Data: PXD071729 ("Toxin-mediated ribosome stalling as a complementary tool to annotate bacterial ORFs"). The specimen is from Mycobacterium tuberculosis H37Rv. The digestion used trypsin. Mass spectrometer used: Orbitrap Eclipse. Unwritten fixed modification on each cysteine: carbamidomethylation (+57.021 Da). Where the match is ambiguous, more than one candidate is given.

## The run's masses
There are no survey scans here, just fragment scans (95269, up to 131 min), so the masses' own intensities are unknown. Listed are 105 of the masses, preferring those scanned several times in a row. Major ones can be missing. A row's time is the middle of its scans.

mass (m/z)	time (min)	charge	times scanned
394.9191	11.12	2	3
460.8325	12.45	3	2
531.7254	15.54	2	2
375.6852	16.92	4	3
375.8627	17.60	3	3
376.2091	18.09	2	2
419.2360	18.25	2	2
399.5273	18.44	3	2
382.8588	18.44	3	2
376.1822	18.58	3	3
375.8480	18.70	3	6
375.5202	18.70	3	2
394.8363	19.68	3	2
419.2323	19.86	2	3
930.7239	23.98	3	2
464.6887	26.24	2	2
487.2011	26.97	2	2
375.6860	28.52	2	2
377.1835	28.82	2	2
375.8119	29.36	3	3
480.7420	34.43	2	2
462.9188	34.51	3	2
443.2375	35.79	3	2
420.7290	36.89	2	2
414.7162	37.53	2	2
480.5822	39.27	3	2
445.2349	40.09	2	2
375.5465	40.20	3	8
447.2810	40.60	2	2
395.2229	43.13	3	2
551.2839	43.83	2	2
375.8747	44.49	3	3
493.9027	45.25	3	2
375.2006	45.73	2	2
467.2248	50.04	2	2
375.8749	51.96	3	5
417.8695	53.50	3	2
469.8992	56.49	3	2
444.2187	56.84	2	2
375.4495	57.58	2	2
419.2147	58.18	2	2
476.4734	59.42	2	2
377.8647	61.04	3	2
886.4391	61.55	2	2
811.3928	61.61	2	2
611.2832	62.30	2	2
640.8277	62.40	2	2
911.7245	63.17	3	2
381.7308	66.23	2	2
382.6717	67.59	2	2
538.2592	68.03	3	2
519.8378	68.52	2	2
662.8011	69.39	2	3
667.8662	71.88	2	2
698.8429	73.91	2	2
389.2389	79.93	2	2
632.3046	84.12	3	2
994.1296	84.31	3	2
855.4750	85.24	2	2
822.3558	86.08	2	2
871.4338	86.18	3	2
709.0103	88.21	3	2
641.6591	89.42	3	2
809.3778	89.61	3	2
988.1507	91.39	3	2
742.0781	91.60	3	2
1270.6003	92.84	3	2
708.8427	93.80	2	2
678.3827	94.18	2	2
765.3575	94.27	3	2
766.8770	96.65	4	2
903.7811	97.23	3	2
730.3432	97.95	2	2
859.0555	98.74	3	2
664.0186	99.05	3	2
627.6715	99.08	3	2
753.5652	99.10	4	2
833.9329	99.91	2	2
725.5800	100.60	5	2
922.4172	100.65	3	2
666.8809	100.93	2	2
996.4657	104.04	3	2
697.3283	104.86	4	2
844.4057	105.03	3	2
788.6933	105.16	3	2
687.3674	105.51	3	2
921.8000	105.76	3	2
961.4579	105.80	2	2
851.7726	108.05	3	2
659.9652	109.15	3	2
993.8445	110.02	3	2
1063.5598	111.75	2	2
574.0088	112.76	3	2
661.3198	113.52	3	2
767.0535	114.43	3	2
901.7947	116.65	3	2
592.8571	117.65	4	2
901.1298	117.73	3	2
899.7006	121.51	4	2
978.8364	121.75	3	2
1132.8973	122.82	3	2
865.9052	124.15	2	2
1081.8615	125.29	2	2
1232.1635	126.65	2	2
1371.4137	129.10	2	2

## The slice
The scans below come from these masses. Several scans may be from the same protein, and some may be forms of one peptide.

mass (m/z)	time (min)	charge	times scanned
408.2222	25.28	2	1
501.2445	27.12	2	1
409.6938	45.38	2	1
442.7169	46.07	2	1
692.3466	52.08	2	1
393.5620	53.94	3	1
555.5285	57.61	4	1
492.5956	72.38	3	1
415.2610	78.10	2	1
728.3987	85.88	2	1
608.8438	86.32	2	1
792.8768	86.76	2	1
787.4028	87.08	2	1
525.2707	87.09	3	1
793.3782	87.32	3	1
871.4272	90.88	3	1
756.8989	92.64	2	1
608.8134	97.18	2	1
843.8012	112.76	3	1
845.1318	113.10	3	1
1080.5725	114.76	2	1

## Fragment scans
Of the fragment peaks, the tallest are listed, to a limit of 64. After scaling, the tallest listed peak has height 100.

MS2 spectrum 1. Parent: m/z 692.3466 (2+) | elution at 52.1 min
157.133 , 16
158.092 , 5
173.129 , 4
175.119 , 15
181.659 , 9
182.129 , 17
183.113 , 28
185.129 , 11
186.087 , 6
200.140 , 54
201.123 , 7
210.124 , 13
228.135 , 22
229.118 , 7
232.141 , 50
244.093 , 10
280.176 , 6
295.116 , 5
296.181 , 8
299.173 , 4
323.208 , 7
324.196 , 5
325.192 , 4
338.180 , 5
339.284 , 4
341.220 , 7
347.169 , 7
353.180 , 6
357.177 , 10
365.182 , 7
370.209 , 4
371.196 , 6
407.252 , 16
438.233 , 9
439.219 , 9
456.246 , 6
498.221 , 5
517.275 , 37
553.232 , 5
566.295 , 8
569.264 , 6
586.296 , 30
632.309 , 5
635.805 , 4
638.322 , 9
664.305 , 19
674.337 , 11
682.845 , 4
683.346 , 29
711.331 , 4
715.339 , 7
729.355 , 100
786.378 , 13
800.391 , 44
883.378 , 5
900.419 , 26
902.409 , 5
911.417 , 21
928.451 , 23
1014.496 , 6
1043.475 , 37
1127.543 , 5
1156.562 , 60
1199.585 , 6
Labelled peaks: {"729.355": "y7", "1156.562": "y11", "200.140": "a2", "232.141": "y2", "800.391": "y8", "517.275": "y5", "1043.475": "y10", "683.346": "p-H2O²⁺", "928.451": "y9", "228.135": "b2", "911.417": "y9-NH3", "175.119": "y1", "210.124": "b2-H2O", "244.093": "DQ internal", "357.177": "LDQ internal", "638.322": "b6-NH3", "438.233": "b4-H2O", "439.219": "b4-NH3", "566.295": "b5-H2O", "347.169": "y3", "229.118": "LD internal", "323.208": "b3-H2O", "341.220": "b3", "201.123": "LD-CO internal", "365.182": "y7²⁺", "456.246": "b4", "158.092": "y1-NH3", "498.221": "PDAVD internal", "324.196": "b3-NH3"}
Suggested sequence: QVLDQAPDAVDGR 0.99
Protein: Glutamyl-tRNA(Gln) amidotransferase subunit C (gatC, P9WN59)
Likely interfering peptide: ALANLNAEPNAER (2+), giving b2 185.129, b4 370.209, y5 586.296, y6 715.339, y7 786.378, y8 900.419, y10 1127.543

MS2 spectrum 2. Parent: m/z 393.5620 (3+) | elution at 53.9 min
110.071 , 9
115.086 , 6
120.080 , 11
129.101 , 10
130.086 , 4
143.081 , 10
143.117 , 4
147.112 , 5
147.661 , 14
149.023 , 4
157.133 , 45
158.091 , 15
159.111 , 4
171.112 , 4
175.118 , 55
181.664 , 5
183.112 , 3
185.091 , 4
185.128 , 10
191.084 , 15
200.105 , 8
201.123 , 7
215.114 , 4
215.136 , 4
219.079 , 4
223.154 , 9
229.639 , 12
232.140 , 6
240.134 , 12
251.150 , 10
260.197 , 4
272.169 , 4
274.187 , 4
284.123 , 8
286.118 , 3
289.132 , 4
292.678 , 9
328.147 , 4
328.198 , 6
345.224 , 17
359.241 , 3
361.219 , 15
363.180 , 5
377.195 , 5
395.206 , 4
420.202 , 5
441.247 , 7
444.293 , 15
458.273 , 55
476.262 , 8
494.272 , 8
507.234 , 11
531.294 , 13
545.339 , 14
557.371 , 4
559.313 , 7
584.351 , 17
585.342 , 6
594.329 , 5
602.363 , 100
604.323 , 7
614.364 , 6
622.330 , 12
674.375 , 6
Labelled peaks: {"458.273": "y4", "175.118": "y1", "158.091": "y1-NH3", "361.219": "y3", "622.330": "b7", "229.639": "y4²⁺", "251.150": "b2", "110.071": "H immonium", "223.154": "a2", "494.272": "b5", "476.262": "b5-H2O", "604.323": "b7-H2O", "441.247": "y4-NH3", "614.364": "y6", "377.195": "b4-H2O", "395.206": "b4", "274.187": "y2"}
Suggested sequence: HLGSVAGVPSVR 0.90
Protein: Probable nonspecific lipid-transfer protein (Rv1627c, O06144)
Likely interfering peptide: ALGTVLGR (2+), giving b2 185.128, y2 232.140, y3 345.224, y4 444.293, y5 545.339, y6 602.363

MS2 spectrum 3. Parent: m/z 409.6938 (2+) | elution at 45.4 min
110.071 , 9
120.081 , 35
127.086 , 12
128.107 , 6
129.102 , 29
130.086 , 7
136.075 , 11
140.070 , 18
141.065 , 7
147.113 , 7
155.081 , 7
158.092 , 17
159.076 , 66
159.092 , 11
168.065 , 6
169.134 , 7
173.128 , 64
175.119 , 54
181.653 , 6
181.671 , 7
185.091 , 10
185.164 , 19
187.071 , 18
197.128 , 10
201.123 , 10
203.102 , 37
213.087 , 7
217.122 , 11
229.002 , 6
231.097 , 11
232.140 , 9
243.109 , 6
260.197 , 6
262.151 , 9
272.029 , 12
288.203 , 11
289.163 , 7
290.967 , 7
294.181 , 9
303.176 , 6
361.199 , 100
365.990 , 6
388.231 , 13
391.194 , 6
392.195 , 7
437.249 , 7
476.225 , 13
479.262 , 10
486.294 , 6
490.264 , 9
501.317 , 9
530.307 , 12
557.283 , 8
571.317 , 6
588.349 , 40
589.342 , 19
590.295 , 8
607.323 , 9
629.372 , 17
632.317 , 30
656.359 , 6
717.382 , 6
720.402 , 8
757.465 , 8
Labelled peaks: {"361.199": "y2", "159.076": "a2", "175.119": "y1", "632.317": "y5", "187.071": "b2", "158.092": "y1-NH3", "476.225": "y3", "159.092": "W immonium", "557.283": "y4-H2O"}
Suggested sequence: DAGVDWR 0.95
Protein: Probable nonspecific lipid-transfer protein (Rv1627c, O06144)

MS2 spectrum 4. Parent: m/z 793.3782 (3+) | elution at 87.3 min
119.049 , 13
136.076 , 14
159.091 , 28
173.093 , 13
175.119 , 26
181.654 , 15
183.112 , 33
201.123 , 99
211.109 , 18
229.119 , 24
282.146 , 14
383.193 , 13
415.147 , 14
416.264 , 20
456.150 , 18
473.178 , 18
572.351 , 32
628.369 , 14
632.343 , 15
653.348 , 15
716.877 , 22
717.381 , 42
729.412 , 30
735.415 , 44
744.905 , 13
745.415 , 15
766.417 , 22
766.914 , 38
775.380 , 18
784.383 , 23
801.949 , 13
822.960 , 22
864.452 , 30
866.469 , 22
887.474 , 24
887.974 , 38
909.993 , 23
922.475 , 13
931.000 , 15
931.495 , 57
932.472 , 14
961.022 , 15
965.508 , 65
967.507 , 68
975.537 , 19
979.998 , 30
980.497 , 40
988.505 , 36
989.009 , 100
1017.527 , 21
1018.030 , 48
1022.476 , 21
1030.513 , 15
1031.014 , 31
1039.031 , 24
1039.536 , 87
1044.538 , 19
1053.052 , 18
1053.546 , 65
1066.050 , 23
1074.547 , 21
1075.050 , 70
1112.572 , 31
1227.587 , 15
Labelled peaks: {"965.508": "y9", "735.415": "y7", "572.351": "y6", "1112.572": "y10", "864.452": "y8", "159.091": "W immonium", "175.119": "y1", "1022.476": "b18-H2O²⁺", "416.264": "y4", "1227.587": "y11", "136.076": "Y immonium"}
Suggested sequence: GMHPWGKWGNDFTEYGVVAAR 0.90
Protein: Probable nonspecific lipid-transfer protein (Rv1627c, O06144)

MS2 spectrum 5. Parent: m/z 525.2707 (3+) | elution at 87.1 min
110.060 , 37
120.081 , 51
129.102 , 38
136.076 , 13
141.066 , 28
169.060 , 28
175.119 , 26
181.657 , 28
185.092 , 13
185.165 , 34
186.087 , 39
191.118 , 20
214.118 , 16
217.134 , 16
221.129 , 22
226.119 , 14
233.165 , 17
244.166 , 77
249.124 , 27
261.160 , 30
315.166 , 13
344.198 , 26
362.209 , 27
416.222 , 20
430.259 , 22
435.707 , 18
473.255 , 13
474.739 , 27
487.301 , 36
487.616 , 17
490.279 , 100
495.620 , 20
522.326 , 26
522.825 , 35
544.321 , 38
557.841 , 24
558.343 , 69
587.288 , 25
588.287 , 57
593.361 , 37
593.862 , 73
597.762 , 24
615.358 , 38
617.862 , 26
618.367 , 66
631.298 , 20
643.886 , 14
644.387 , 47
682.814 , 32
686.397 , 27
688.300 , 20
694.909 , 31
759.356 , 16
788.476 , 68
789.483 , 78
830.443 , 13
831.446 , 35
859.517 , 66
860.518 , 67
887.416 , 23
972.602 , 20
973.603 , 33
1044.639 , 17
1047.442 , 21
Labelled peaks: {"544.321": "y5", "615.358": "y6", "487.301": "y4", "686.397": "y7", "175.119": "y1", "688.300": "b6"}
Suggested sequence: CAVLDEVTAAGLQAR 0.90
Protein: Prephenate dehydrogenase (tyrA, O69721)
Likely interfering peptide: ANTTAAALAGLKPAFR (3+), giving b2 186.087, y4 490.279, y7 788.476, y8 859.517, y9 972.602

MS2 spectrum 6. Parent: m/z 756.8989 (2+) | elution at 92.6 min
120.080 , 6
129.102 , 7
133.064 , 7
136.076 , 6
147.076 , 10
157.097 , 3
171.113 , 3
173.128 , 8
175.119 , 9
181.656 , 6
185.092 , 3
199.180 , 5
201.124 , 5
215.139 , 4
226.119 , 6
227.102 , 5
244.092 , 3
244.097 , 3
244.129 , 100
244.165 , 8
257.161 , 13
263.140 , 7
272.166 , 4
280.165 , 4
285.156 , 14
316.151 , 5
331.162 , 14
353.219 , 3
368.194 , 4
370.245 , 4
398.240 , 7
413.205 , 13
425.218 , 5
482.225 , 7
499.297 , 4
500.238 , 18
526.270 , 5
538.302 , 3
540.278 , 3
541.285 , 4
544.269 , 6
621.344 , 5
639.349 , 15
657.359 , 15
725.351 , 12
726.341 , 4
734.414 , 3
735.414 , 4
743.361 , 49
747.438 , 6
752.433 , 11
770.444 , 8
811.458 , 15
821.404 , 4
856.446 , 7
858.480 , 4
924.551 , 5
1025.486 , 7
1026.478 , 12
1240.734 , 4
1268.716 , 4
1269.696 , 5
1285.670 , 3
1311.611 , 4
Labelled peaks: {"244.129": "y2", "743.361": "y7", "500.238": "PSLDS internal", "639.349": "b8-H2O", "657.359": "b8", "285.156": "b4", "331.162": "y3", "413.205": "PSLD internal", "257.161": "a4", "725.351": "y7-H2O", "752.433": "b9-H2O", "147.076": "y1", "173.128": "SL-CO internal", "770.444": "b9", "129.102": "GV-CO internal", "856.446": "y8", "398.240": "b5", "226.119": "y2-H2O", "227.102": "y2-NH3", "316.151": "SLD internal", "201.124": "SL internal", "370.245": "a5", "726.341": "y7-NH3", "215.139": "IT internal", "185.092": "PS internal", "157.097": "GV internal"}
Suggested sequence: AGGVITSALPSLDSPQ 0.90
Protein: Prephenate dehydrogenase (tyrA, O69721)

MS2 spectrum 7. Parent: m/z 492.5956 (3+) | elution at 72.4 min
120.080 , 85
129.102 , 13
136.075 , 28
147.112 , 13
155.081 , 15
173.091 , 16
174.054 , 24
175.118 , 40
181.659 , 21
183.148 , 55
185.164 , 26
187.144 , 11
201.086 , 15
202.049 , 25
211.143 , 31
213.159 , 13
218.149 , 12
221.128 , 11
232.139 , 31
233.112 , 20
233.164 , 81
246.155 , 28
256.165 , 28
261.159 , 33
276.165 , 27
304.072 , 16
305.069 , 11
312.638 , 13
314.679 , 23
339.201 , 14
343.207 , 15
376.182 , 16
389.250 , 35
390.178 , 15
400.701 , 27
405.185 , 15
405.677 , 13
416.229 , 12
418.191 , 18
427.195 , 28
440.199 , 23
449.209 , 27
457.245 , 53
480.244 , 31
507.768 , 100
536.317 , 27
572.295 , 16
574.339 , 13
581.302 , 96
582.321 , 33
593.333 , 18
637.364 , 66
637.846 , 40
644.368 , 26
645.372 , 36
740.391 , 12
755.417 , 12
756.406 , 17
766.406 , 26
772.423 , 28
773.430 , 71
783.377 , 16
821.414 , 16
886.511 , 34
Labelled peaks: -
Suggested sequence: unassigned

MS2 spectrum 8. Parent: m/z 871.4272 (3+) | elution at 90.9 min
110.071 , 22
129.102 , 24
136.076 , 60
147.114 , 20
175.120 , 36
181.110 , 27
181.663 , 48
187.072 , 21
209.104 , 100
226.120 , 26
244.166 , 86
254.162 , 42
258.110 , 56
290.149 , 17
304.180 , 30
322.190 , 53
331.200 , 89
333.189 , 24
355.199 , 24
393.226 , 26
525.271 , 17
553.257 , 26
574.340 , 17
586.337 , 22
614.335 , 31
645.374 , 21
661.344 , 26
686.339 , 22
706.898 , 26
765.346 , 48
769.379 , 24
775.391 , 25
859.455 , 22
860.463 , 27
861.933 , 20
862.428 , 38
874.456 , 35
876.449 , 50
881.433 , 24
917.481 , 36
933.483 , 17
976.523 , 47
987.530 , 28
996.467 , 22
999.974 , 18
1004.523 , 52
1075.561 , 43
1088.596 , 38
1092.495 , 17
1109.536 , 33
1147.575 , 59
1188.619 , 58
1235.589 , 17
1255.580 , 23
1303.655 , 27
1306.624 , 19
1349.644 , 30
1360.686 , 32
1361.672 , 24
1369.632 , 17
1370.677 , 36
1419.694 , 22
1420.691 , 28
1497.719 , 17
Labelled peaks: {"136.076": "Y immonium", "1004.523": "y10", "1075.561": "y11", "175.120": "y1", "917.481": "y9", "614.335": "b6", "860.463": "y8", "333.189": "y3", "586.337": "a6", "645.374": "y6", "1306.624": "y13", "1235.589": "y12", "574.340": "y5"}
Suggested sequence: LGWTGVPVSSSYAACASGSQALQSAR selected as M+1 0.90
Protein: Probable nonspecific lipid-transfer protein (Rv1627c, O06144)

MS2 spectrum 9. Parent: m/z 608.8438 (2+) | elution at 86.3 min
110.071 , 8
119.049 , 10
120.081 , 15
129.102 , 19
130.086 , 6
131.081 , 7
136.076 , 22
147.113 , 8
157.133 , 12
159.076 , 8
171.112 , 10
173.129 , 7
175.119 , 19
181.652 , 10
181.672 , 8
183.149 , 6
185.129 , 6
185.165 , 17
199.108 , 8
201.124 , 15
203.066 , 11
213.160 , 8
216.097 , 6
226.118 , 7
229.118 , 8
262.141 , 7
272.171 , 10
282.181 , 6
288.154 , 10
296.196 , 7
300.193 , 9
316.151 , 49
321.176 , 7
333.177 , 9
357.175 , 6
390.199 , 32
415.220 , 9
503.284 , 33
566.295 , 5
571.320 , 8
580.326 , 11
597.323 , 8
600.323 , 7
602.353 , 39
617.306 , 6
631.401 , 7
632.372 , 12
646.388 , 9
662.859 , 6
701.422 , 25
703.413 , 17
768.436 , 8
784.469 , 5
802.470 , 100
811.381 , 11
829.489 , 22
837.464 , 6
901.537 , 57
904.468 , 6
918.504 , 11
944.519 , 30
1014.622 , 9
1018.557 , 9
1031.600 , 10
Labelled peaks: {"802.470": "y8", "901.537": "y9", "316.151": "b3", "602.353": "y6", "503.284": "y5", "390.199": "y4", "701.422": "y7", "129.102": "y1-H2O", "185.165": "IV-CO internal", "201.124": "VT internal", "203.066": "b2", "171.112": "IG internal", "288.154": "a3", "333.177": "y3", "300.193": "VTV internal", "1014.622": "y10", "415.220": "b4", "147.113": "y1", "213.160": "IV internal", "597.323": "b6-H2O", "229.118": "DI internal", "262.141": "y2", "173.129": "VT-CO internal", "357.175": "IGAD internal", "282.181": "VTV-H2O internal", "130.086": "y1-NH3"}
Suggested sequence: SDIVTVVIGADK 0.99
Protein: Prephenate dehydrogenase (tyrA, O69721)

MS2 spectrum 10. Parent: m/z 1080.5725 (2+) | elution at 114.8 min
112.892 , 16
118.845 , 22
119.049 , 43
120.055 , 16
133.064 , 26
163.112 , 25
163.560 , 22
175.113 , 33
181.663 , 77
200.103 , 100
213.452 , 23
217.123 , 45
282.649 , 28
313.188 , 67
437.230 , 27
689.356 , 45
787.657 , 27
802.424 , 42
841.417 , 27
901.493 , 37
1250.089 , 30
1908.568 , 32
Labelled peaks: {"200.103": "b2", "313.188": "b3", "689.356": "y7", "802.424": "y8", "901.493": "y9"}
Suggested sequence: AQILAGFCDVALVIGADTTPK 0.90
Protein: Probable nonspecific lipid-transfer protein (Rv1627c, O06144)

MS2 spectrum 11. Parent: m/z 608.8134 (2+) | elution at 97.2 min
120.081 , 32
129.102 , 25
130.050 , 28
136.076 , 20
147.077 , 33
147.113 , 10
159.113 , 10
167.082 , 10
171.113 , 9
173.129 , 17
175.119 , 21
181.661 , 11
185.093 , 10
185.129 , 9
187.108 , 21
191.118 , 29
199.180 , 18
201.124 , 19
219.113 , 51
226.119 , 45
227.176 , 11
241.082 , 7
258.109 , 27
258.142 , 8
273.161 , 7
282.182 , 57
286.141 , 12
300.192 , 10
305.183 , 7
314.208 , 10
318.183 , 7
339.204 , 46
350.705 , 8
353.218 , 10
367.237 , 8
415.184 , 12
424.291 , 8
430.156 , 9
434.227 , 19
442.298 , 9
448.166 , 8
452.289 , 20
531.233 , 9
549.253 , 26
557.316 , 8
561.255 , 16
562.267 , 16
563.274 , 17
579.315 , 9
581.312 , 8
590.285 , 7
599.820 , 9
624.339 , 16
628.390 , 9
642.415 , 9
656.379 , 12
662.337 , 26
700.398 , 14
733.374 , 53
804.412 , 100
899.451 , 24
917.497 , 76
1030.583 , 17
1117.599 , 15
Labelled peaks: {"219.113": "b2", "339.204": "PQI internal", "147.077": "y1", "120.081": "F immonium", "191.118": "a2", "130.050": "y1-NH3", "258.109": "y2-H2O", "899.451": "y8", "452.289": "PQIL internal", "624.339": "PQILGD internal", "561.255": "y5", "286.141": "LGD internal", "415.184": "LGDE internal", "656.379": "b6", "430.156": "y4-H2O", "448.166": "y4", "318.183": "b3"}
Suggested sequence: FAVPQILGDEQ 0.80
Protein: Glutamyl-tRNA(Gln) amidotransferase subunit C (gatC, P9WN59), if the peptide is right
Likely interfering peptide: VSILAAIDEASK (2+), giving y1 147.113, b2 187.108, b3 300.192, y3 305.183, y4 434.227, y5 549.253, y6 662.337, y7 733.374, y8 804.412, y9 917.497, y10 1030.583

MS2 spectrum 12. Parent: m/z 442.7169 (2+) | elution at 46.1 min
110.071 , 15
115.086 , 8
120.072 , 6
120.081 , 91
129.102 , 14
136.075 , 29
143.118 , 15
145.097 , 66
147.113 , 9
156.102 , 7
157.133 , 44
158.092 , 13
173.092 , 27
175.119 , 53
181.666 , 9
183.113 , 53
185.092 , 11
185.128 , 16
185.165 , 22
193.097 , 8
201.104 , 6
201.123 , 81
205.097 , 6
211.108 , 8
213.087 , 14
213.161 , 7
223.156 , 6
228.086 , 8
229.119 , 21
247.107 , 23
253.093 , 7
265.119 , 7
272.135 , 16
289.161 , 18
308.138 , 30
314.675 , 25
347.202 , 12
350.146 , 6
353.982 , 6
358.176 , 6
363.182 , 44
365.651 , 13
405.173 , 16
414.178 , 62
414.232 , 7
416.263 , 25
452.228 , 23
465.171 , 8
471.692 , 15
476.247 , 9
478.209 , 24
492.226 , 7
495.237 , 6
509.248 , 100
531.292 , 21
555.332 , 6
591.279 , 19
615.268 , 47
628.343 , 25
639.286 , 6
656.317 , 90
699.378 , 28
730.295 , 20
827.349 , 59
Labelled peaks: {"509.248": "y4", "120.081": "F immonium", "656.317": "y5", "201.123": "a2", "175.119": "y1", "136.075": "Y immonium", "452.228": "y3", "229.119": "b2", "289.161": "y2", "272.135": "y2-NH3", "158.092": "y1-NH3", "211.108": "b2-H2O", "492.226": "y4-NH3", "358.176": "b3-H2O", "639.286": "y5-NH3"}
Suggested sequence: EVFGYNR 0.99
Protein: Prephenate dehydrogenase (tyrA, O69721)
Likely interfering peptide: TAVLDPDHDGMR (3+), giving b2 173.092, y3 363.182, y4 478.209, y5 615.268, y6 730.295, y7 827.349

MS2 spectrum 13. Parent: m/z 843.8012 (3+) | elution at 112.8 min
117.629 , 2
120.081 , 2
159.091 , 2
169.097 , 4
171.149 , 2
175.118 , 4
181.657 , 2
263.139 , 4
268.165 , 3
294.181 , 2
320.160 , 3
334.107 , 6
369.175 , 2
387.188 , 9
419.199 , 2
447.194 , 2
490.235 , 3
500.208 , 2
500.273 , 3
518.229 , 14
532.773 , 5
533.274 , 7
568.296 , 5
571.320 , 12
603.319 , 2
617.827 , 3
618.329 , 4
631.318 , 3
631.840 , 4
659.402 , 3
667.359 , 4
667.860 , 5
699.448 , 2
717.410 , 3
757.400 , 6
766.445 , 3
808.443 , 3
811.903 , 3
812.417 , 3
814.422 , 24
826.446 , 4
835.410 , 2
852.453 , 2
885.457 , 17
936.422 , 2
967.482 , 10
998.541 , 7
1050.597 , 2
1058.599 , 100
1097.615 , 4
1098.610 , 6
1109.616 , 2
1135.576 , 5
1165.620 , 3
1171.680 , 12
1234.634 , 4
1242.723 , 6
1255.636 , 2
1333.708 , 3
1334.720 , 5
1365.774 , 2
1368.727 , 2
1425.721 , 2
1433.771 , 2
Labelled peaks: {"814.422": "y7", "885.457": "y8", "571.320": "y5", "998.541": "y9", "757.400": "y6", "1098.610": "y10 13C", "1334.720": "b14 13C", "1097.615": "y10", "175.118": "y1", "268.165": "PAV internal", "1165.620": "b12", "1333.708": "b14", "766.445": "b8", "171.149": "a2", "159.091": "W immonium", "1050.597": "b11"}
Suggested sequence: VVPGTALQGNLDPAVVLAGWPAVER 0.90
Protein: Uroporphyrinogen decarboxylase (hemE, P9WFE1)

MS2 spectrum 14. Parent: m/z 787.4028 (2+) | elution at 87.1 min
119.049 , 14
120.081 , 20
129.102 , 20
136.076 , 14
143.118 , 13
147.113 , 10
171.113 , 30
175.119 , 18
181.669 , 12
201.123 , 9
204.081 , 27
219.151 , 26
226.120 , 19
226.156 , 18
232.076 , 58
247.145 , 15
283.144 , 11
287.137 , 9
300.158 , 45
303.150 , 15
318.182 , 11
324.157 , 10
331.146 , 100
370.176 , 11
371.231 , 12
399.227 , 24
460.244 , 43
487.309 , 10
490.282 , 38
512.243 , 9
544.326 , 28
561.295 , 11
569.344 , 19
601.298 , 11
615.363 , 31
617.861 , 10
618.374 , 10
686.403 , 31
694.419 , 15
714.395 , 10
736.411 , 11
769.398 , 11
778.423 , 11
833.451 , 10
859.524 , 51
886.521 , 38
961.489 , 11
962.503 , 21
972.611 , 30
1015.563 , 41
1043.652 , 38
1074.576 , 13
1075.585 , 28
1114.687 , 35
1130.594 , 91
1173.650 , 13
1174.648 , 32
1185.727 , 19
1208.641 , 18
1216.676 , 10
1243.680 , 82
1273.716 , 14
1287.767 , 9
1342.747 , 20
The same neutral mass as scan 5, in a different charge state and at about the same time. Recurring here: that scan's y1, y4, y5, y6 and y7.
Labelled peaks: {"331.146": "b3", "1130.594": "y11", "1243.680": "y12", "232.076": "b2", "1015.563": "y10", "886.521": "y9", "686.403": "y7", "615.363": "y6", "544.326": "y5", "204.081": "a2", "399.227": "AVLD internal", "1342.747": "y13", "175.119": "y1", "303.150": "a3", "487.309": "y4"}
Suggested sequence: CAVLDEVTAAGLQAR 0.99
Protein: Prephenate dehydrogenase (tyrA, O69721)
Likely interfering peptide: ANTTAAALAGLKPAFR (2+), giving b3 287.137, y4 490.282, b7 601.298, y5 618.374, y8 859.524, y9 972.611, y10 1043.652, y11 1114.687, y12 1185.727

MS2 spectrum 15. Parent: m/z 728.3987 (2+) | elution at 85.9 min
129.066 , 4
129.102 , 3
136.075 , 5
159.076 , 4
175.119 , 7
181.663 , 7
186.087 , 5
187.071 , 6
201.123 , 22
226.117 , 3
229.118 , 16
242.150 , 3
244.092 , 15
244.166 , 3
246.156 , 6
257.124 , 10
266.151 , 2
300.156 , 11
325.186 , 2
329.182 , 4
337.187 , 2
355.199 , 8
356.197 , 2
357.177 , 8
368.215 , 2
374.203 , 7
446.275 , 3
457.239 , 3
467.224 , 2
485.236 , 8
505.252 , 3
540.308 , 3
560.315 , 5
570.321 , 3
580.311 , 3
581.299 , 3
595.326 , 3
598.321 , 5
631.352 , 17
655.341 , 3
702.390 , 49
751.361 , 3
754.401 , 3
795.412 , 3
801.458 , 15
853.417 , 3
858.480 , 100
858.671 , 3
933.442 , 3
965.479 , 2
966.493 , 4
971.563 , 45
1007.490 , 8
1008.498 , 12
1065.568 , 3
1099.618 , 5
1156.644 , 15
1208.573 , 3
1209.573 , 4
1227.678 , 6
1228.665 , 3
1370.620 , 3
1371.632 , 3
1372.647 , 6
Labelled peaks: {"858.480": "y9", "702.390": "y7", "971.563": "y10", "201.123": "a2", "631.352": "y6", "229.118": "b2", "1156.644": "y12", "801.458": "y8", "300.156": "b3", "257.124": "AGQ internal", "485.236": "b5", "357.177": "b4", "175.119": "y1", "1227.678": "y13", "246.156": "y2", "598.321": "b6", "1099.618": "y11", "186.087": "GQ internal", "560.315": "y5", "329.182": "a4", "129.066": "AG internal", "655.341": "b7", "446.275": "y4", "580.311": "b6-H2O", "457.239": "a5", "570.321": "a6", "242.150": "QL internal", "467.224": "b5-H2O"}
Suggested sequence: DLAGQLGVAANTVAR 0.99
Protein: HTH-type transcriptional regulator Rv1152 (Rv1152, O06550)

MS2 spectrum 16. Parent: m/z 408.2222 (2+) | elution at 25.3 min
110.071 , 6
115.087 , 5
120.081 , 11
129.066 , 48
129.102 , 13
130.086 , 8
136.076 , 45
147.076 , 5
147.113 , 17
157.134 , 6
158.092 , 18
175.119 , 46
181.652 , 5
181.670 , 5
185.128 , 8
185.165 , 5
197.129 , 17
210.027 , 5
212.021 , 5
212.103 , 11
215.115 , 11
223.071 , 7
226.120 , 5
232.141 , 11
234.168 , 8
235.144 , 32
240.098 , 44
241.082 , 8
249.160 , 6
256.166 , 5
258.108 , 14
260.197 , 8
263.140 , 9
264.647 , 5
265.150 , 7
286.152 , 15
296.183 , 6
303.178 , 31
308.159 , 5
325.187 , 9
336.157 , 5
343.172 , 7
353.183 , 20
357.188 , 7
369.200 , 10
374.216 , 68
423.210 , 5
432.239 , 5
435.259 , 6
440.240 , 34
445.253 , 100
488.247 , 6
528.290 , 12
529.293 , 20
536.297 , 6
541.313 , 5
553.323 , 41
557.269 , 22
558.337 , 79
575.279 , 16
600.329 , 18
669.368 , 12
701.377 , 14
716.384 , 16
Labelled peaks: {"445.253": "y5", "558.337": "y6", "374.216": "y4", "129.066": "AG internal", "175.119": "y1", "240.098": "b2-H2O", "303.178": "y3", "353.183": "b3-H2O", "158.092": "y1-NH3", "286.152": "y3-NH3", "258.108": "b2", "669.368": "y7-NH3", "232.141": "y2", "215.115": "y2-NH3", "241.082": "b2-NH3", "185.128": "LA internal", "357.188": "y4-NH3", "157.134": "LA-CO internal", "256.166": "LAA internal", "541.313": "y6-NH3"}
Suggested sequence: EQLAAAGR 0.99
Protein: Prephenate dehydrogenase (tyrA, O69721)

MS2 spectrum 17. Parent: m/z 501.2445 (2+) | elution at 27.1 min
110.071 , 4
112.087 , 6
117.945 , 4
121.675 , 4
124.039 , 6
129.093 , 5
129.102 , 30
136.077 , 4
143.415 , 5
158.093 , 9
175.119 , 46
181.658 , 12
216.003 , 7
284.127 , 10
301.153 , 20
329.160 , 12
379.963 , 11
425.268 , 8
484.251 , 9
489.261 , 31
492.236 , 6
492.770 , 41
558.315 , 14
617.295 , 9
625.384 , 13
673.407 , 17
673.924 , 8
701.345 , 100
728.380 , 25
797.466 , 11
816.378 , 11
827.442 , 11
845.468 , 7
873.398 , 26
Labelled peaks: {"701.345": "y5", "175.119": "y1", "489.261": "y3", "873.398": "y7", "301.153": "b3", "816.378": "y6", "284.127": "b3-NH3", "158.093": "y1-NH3", "492.236": "p-H2O²⁺", "112.087": "R-NH3 immonium"}
Suggested sequence: KGDPDWQR 0.99
Protein: Probable nonspecific lipid-transfer protein (Rv1627c, O06144)
Likely interfering peptide: RGDAVTGAVR (2+), giving b3 329.160, y7 673.407, b8 728.380, b9 827.442

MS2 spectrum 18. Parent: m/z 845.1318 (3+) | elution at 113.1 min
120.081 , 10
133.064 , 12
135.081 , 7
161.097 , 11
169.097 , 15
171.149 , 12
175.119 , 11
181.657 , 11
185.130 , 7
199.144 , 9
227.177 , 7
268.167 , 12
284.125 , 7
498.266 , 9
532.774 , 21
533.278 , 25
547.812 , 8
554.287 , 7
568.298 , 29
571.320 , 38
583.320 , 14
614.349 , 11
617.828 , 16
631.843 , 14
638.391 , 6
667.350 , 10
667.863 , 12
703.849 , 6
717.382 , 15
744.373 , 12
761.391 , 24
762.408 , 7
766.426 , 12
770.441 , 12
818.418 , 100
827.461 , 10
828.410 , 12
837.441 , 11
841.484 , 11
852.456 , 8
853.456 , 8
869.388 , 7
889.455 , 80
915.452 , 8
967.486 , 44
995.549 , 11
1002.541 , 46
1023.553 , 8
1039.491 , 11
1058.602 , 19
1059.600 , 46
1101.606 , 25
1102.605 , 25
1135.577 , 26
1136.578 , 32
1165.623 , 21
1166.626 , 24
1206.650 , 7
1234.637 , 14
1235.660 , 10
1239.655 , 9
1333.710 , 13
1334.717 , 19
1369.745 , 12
Labelled peaks: {"818.418": "y7", "889.455": "y8", "1002.541": "y9", "571.320": "y5", "1102.605": "y10 13C", "1101.606": "y10", "761.391": "y6", "1166.626": "b12 13C", "1165.623": "b12", "1334.717": "b14 13C", "1333.710": "b14", "268.167": "PAV internal", "171.149": "a2", "744.373": "y6-NH3", "175.119": "y1", "199.144": "b2", "554.287": "y5-NH3", "284.125": "DPA internal", "638.391": "b7"}
Suggested sequence: VVPGTALQGNLDPAVVLAGW(kyn)PAVER 0.40
Protein: Uroporphyrinogen decarboxylase (hemE, P9WFE1), if the peptide is right

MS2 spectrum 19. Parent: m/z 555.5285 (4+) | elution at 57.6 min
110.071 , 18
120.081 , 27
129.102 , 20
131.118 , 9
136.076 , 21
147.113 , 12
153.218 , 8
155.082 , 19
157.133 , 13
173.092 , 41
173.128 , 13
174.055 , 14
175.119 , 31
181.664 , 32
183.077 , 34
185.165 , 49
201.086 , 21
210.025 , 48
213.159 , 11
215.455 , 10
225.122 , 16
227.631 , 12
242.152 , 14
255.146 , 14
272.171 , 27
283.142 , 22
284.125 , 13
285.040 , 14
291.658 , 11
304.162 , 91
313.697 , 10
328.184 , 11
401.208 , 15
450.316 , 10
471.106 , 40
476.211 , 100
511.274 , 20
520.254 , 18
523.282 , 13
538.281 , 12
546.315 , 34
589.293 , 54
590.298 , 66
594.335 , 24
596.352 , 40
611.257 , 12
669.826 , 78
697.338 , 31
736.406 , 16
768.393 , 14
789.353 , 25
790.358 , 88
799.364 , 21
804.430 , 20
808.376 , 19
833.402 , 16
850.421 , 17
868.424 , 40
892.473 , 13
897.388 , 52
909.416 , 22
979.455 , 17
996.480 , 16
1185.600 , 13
Labelled peaks: {"669.826": "b13²⁺", "589.293": "b18³⁺", "175.119": "y1", "697.338": "y7", "283.142": "y6-NH3²⁺", "511.274": "y5", "520.254": "b10²⁺", "110.071": "H immonium", "979.455": "y10-NH3", "996.480": "y10", "227.631": "y4²⁺", "291.658": "y6²⁺"}
Suggested sequence: ARDSLQSHGSIADLADAGHAAR 0.90
Protein: Prephenate dehydrogenase (tyrA, O69721)

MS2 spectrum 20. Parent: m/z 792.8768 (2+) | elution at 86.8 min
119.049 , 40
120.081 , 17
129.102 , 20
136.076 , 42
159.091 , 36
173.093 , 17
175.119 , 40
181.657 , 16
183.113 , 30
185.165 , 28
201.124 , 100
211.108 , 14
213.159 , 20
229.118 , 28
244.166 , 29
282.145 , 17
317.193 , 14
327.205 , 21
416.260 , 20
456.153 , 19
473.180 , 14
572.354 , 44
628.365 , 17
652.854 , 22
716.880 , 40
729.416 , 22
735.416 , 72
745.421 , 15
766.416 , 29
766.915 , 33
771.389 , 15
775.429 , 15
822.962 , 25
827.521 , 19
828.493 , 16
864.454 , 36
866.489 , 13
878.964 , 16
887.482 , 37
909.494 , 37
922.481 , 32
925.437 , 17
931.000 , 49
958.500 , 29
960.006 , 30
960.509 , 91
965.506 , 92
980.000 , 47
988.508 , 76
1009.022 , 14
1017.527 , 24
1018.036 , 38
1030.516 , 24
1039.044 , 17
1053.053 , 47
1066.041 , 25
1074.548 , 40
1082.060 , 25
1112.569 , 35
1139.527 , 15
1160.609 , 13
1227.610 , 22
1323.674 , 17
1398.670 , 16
Compared with scan 4, this peptide measures about 793.37 Da lighter. Shared peaks include scan 4's y1, y4, y6, y7, y8, y9, y10 and y11.
Labelled peaks: {"965.506": "y9", "735.416": "y7", "572.354": "y6", "136.076": "Y immonium", "175.119": "y1", "864.454": "y8", "159.091": "W immonium", "1112.569": "y10", "1227.610": "y11", "327.205": "GVVA internal", "416.260": "y4", "456.153": "b4-NH3", "120.081": "F immonium", "1398.670": "y13", "317.193": "y3", "473.180": "b4"}
Suggested sequence: WGNDFTEYGVVAAR 0.99
Protein: Probable nonspecific lipid-transfer protein (Rv1627c, O06144)

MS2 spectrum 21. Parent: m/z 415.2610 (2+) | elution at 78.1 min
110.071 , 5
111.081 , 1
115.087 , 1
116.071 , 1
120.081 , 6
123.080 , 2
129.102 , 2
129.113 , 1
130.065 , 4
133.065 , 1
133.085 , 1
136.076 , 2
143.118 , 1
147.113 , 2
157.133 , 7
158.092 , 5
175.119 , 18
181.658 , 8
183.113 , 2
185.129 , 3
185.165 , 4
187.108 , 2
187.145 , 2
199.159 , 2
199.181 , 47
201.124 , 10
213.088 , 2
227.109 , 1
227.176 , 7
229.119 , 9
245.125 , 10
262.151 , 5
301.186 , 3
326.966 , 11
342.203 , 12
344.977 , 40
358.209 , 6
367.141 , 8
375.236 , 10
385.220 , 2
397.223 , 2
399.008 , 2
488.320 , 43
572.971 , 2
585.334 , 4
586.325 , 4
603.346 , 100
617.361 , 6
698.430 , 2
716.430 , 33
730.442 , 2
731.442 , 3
Labelled peaks: {"603.346": "y5", "199.181": "a2", "488.320": "y4", "716.430": "y6", "175.119": "y1", "342.203": "b3", "245.125": "y2-NH3", "201.124": "LS internal", "375.236": "y3", "229.119": "ID internal", "227.176": "b2", "358.209": "y3-NH3", "262.151": "y2", "158.092": "y1-NH3", "586.325": "y5-NH3", "585.334": "y5-H2O", "183.113": "LS-H2O internal", "129.113": "R immonium"}
Suggested sequence: IIDLLSR 0.99
Protein: Prephenate dehydrogenase (tyrA, O69721)

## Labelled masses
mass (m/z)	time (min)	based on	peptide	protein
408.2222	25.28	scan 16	EQLAAAGR	tyrA
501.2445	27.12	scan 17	KGDPDWQR	Probable nonspecific lipid-transfer protein (O06144)
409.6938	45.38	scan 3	DAGVDWR	Probable nonspecific lipid-transfer protein (O06144)
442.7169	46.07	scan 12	EVFGYNR	tyrA
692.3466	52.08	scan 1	QVLDQAPDAVDGR	gatC
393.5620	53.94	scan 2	HLGSVAGVPSVR	Probable nonspecific lipid-transfer protein (O06144)
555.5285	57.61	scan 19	ARDSLQSHGSIADLADAGHAAR	tyrA
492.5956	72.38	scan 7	unlabelled	-
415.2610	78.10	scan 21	IIDLLSR	tyrA
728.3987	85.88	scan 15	DLAGQLGVAANTVAR	Rv1152
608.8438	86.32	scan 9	SDIVTVVIGADK	tyrA
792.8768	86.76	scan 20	WGNDFTEYGVVAAR	Probable nonspecific lipid-transfer protein (O06144)
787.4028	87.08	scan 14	CAVLDEVTAAGLQAR	tyrA
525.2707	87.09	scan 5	CAVLDEVTAAGLQAR	tyrA
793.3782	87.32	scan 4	GMHPWGKWGNDFTEYGVVAAR	Probable nonspecific lipid-transfer protein (O06144)
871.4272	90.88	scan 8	LGWTGVPVSSSYAACASGSQALQSAR selected as M+1	Probable nonspecific lipid-transfer protein (O06144)
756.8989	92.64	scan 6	AGGVITSALPSLDSPQ	tyrA
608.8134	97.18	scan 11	FAVPQILGDEQ (uncertain)	gatC, if the peptide is right
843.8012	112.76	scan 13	VVPGTALQGNLDPAVVLAGWPAVER	hemE
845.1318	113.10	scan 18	VVPGTALQGNLDPAVVLAGW(kyn)PAVER (only a guess)	hemE, if the peptide is right
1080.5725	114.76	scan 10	AQILAGFCDVALVIGADTTPK	Probable nonspecific lipid-transfer protein (O06144)

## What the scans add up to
- Scans 2, 3, 4, 8, 10, 17 and 20: 7 peptides of Probable nonspecific lipid-transfer protein (Rv1627c, O06144). These scans cover residues 15-35, 40-46, 74-120, 131-138 and 232-243 of its 402 residues.
- Scans 5, 6, 9, 12, 14, 16, 19 and 21: 7 peptides of Prephenate dehydrogenase (tyrA, O69721). These scans cover residues 32-38, 104-118, 249-277, 286-297 and 300-323 of its 323 residues.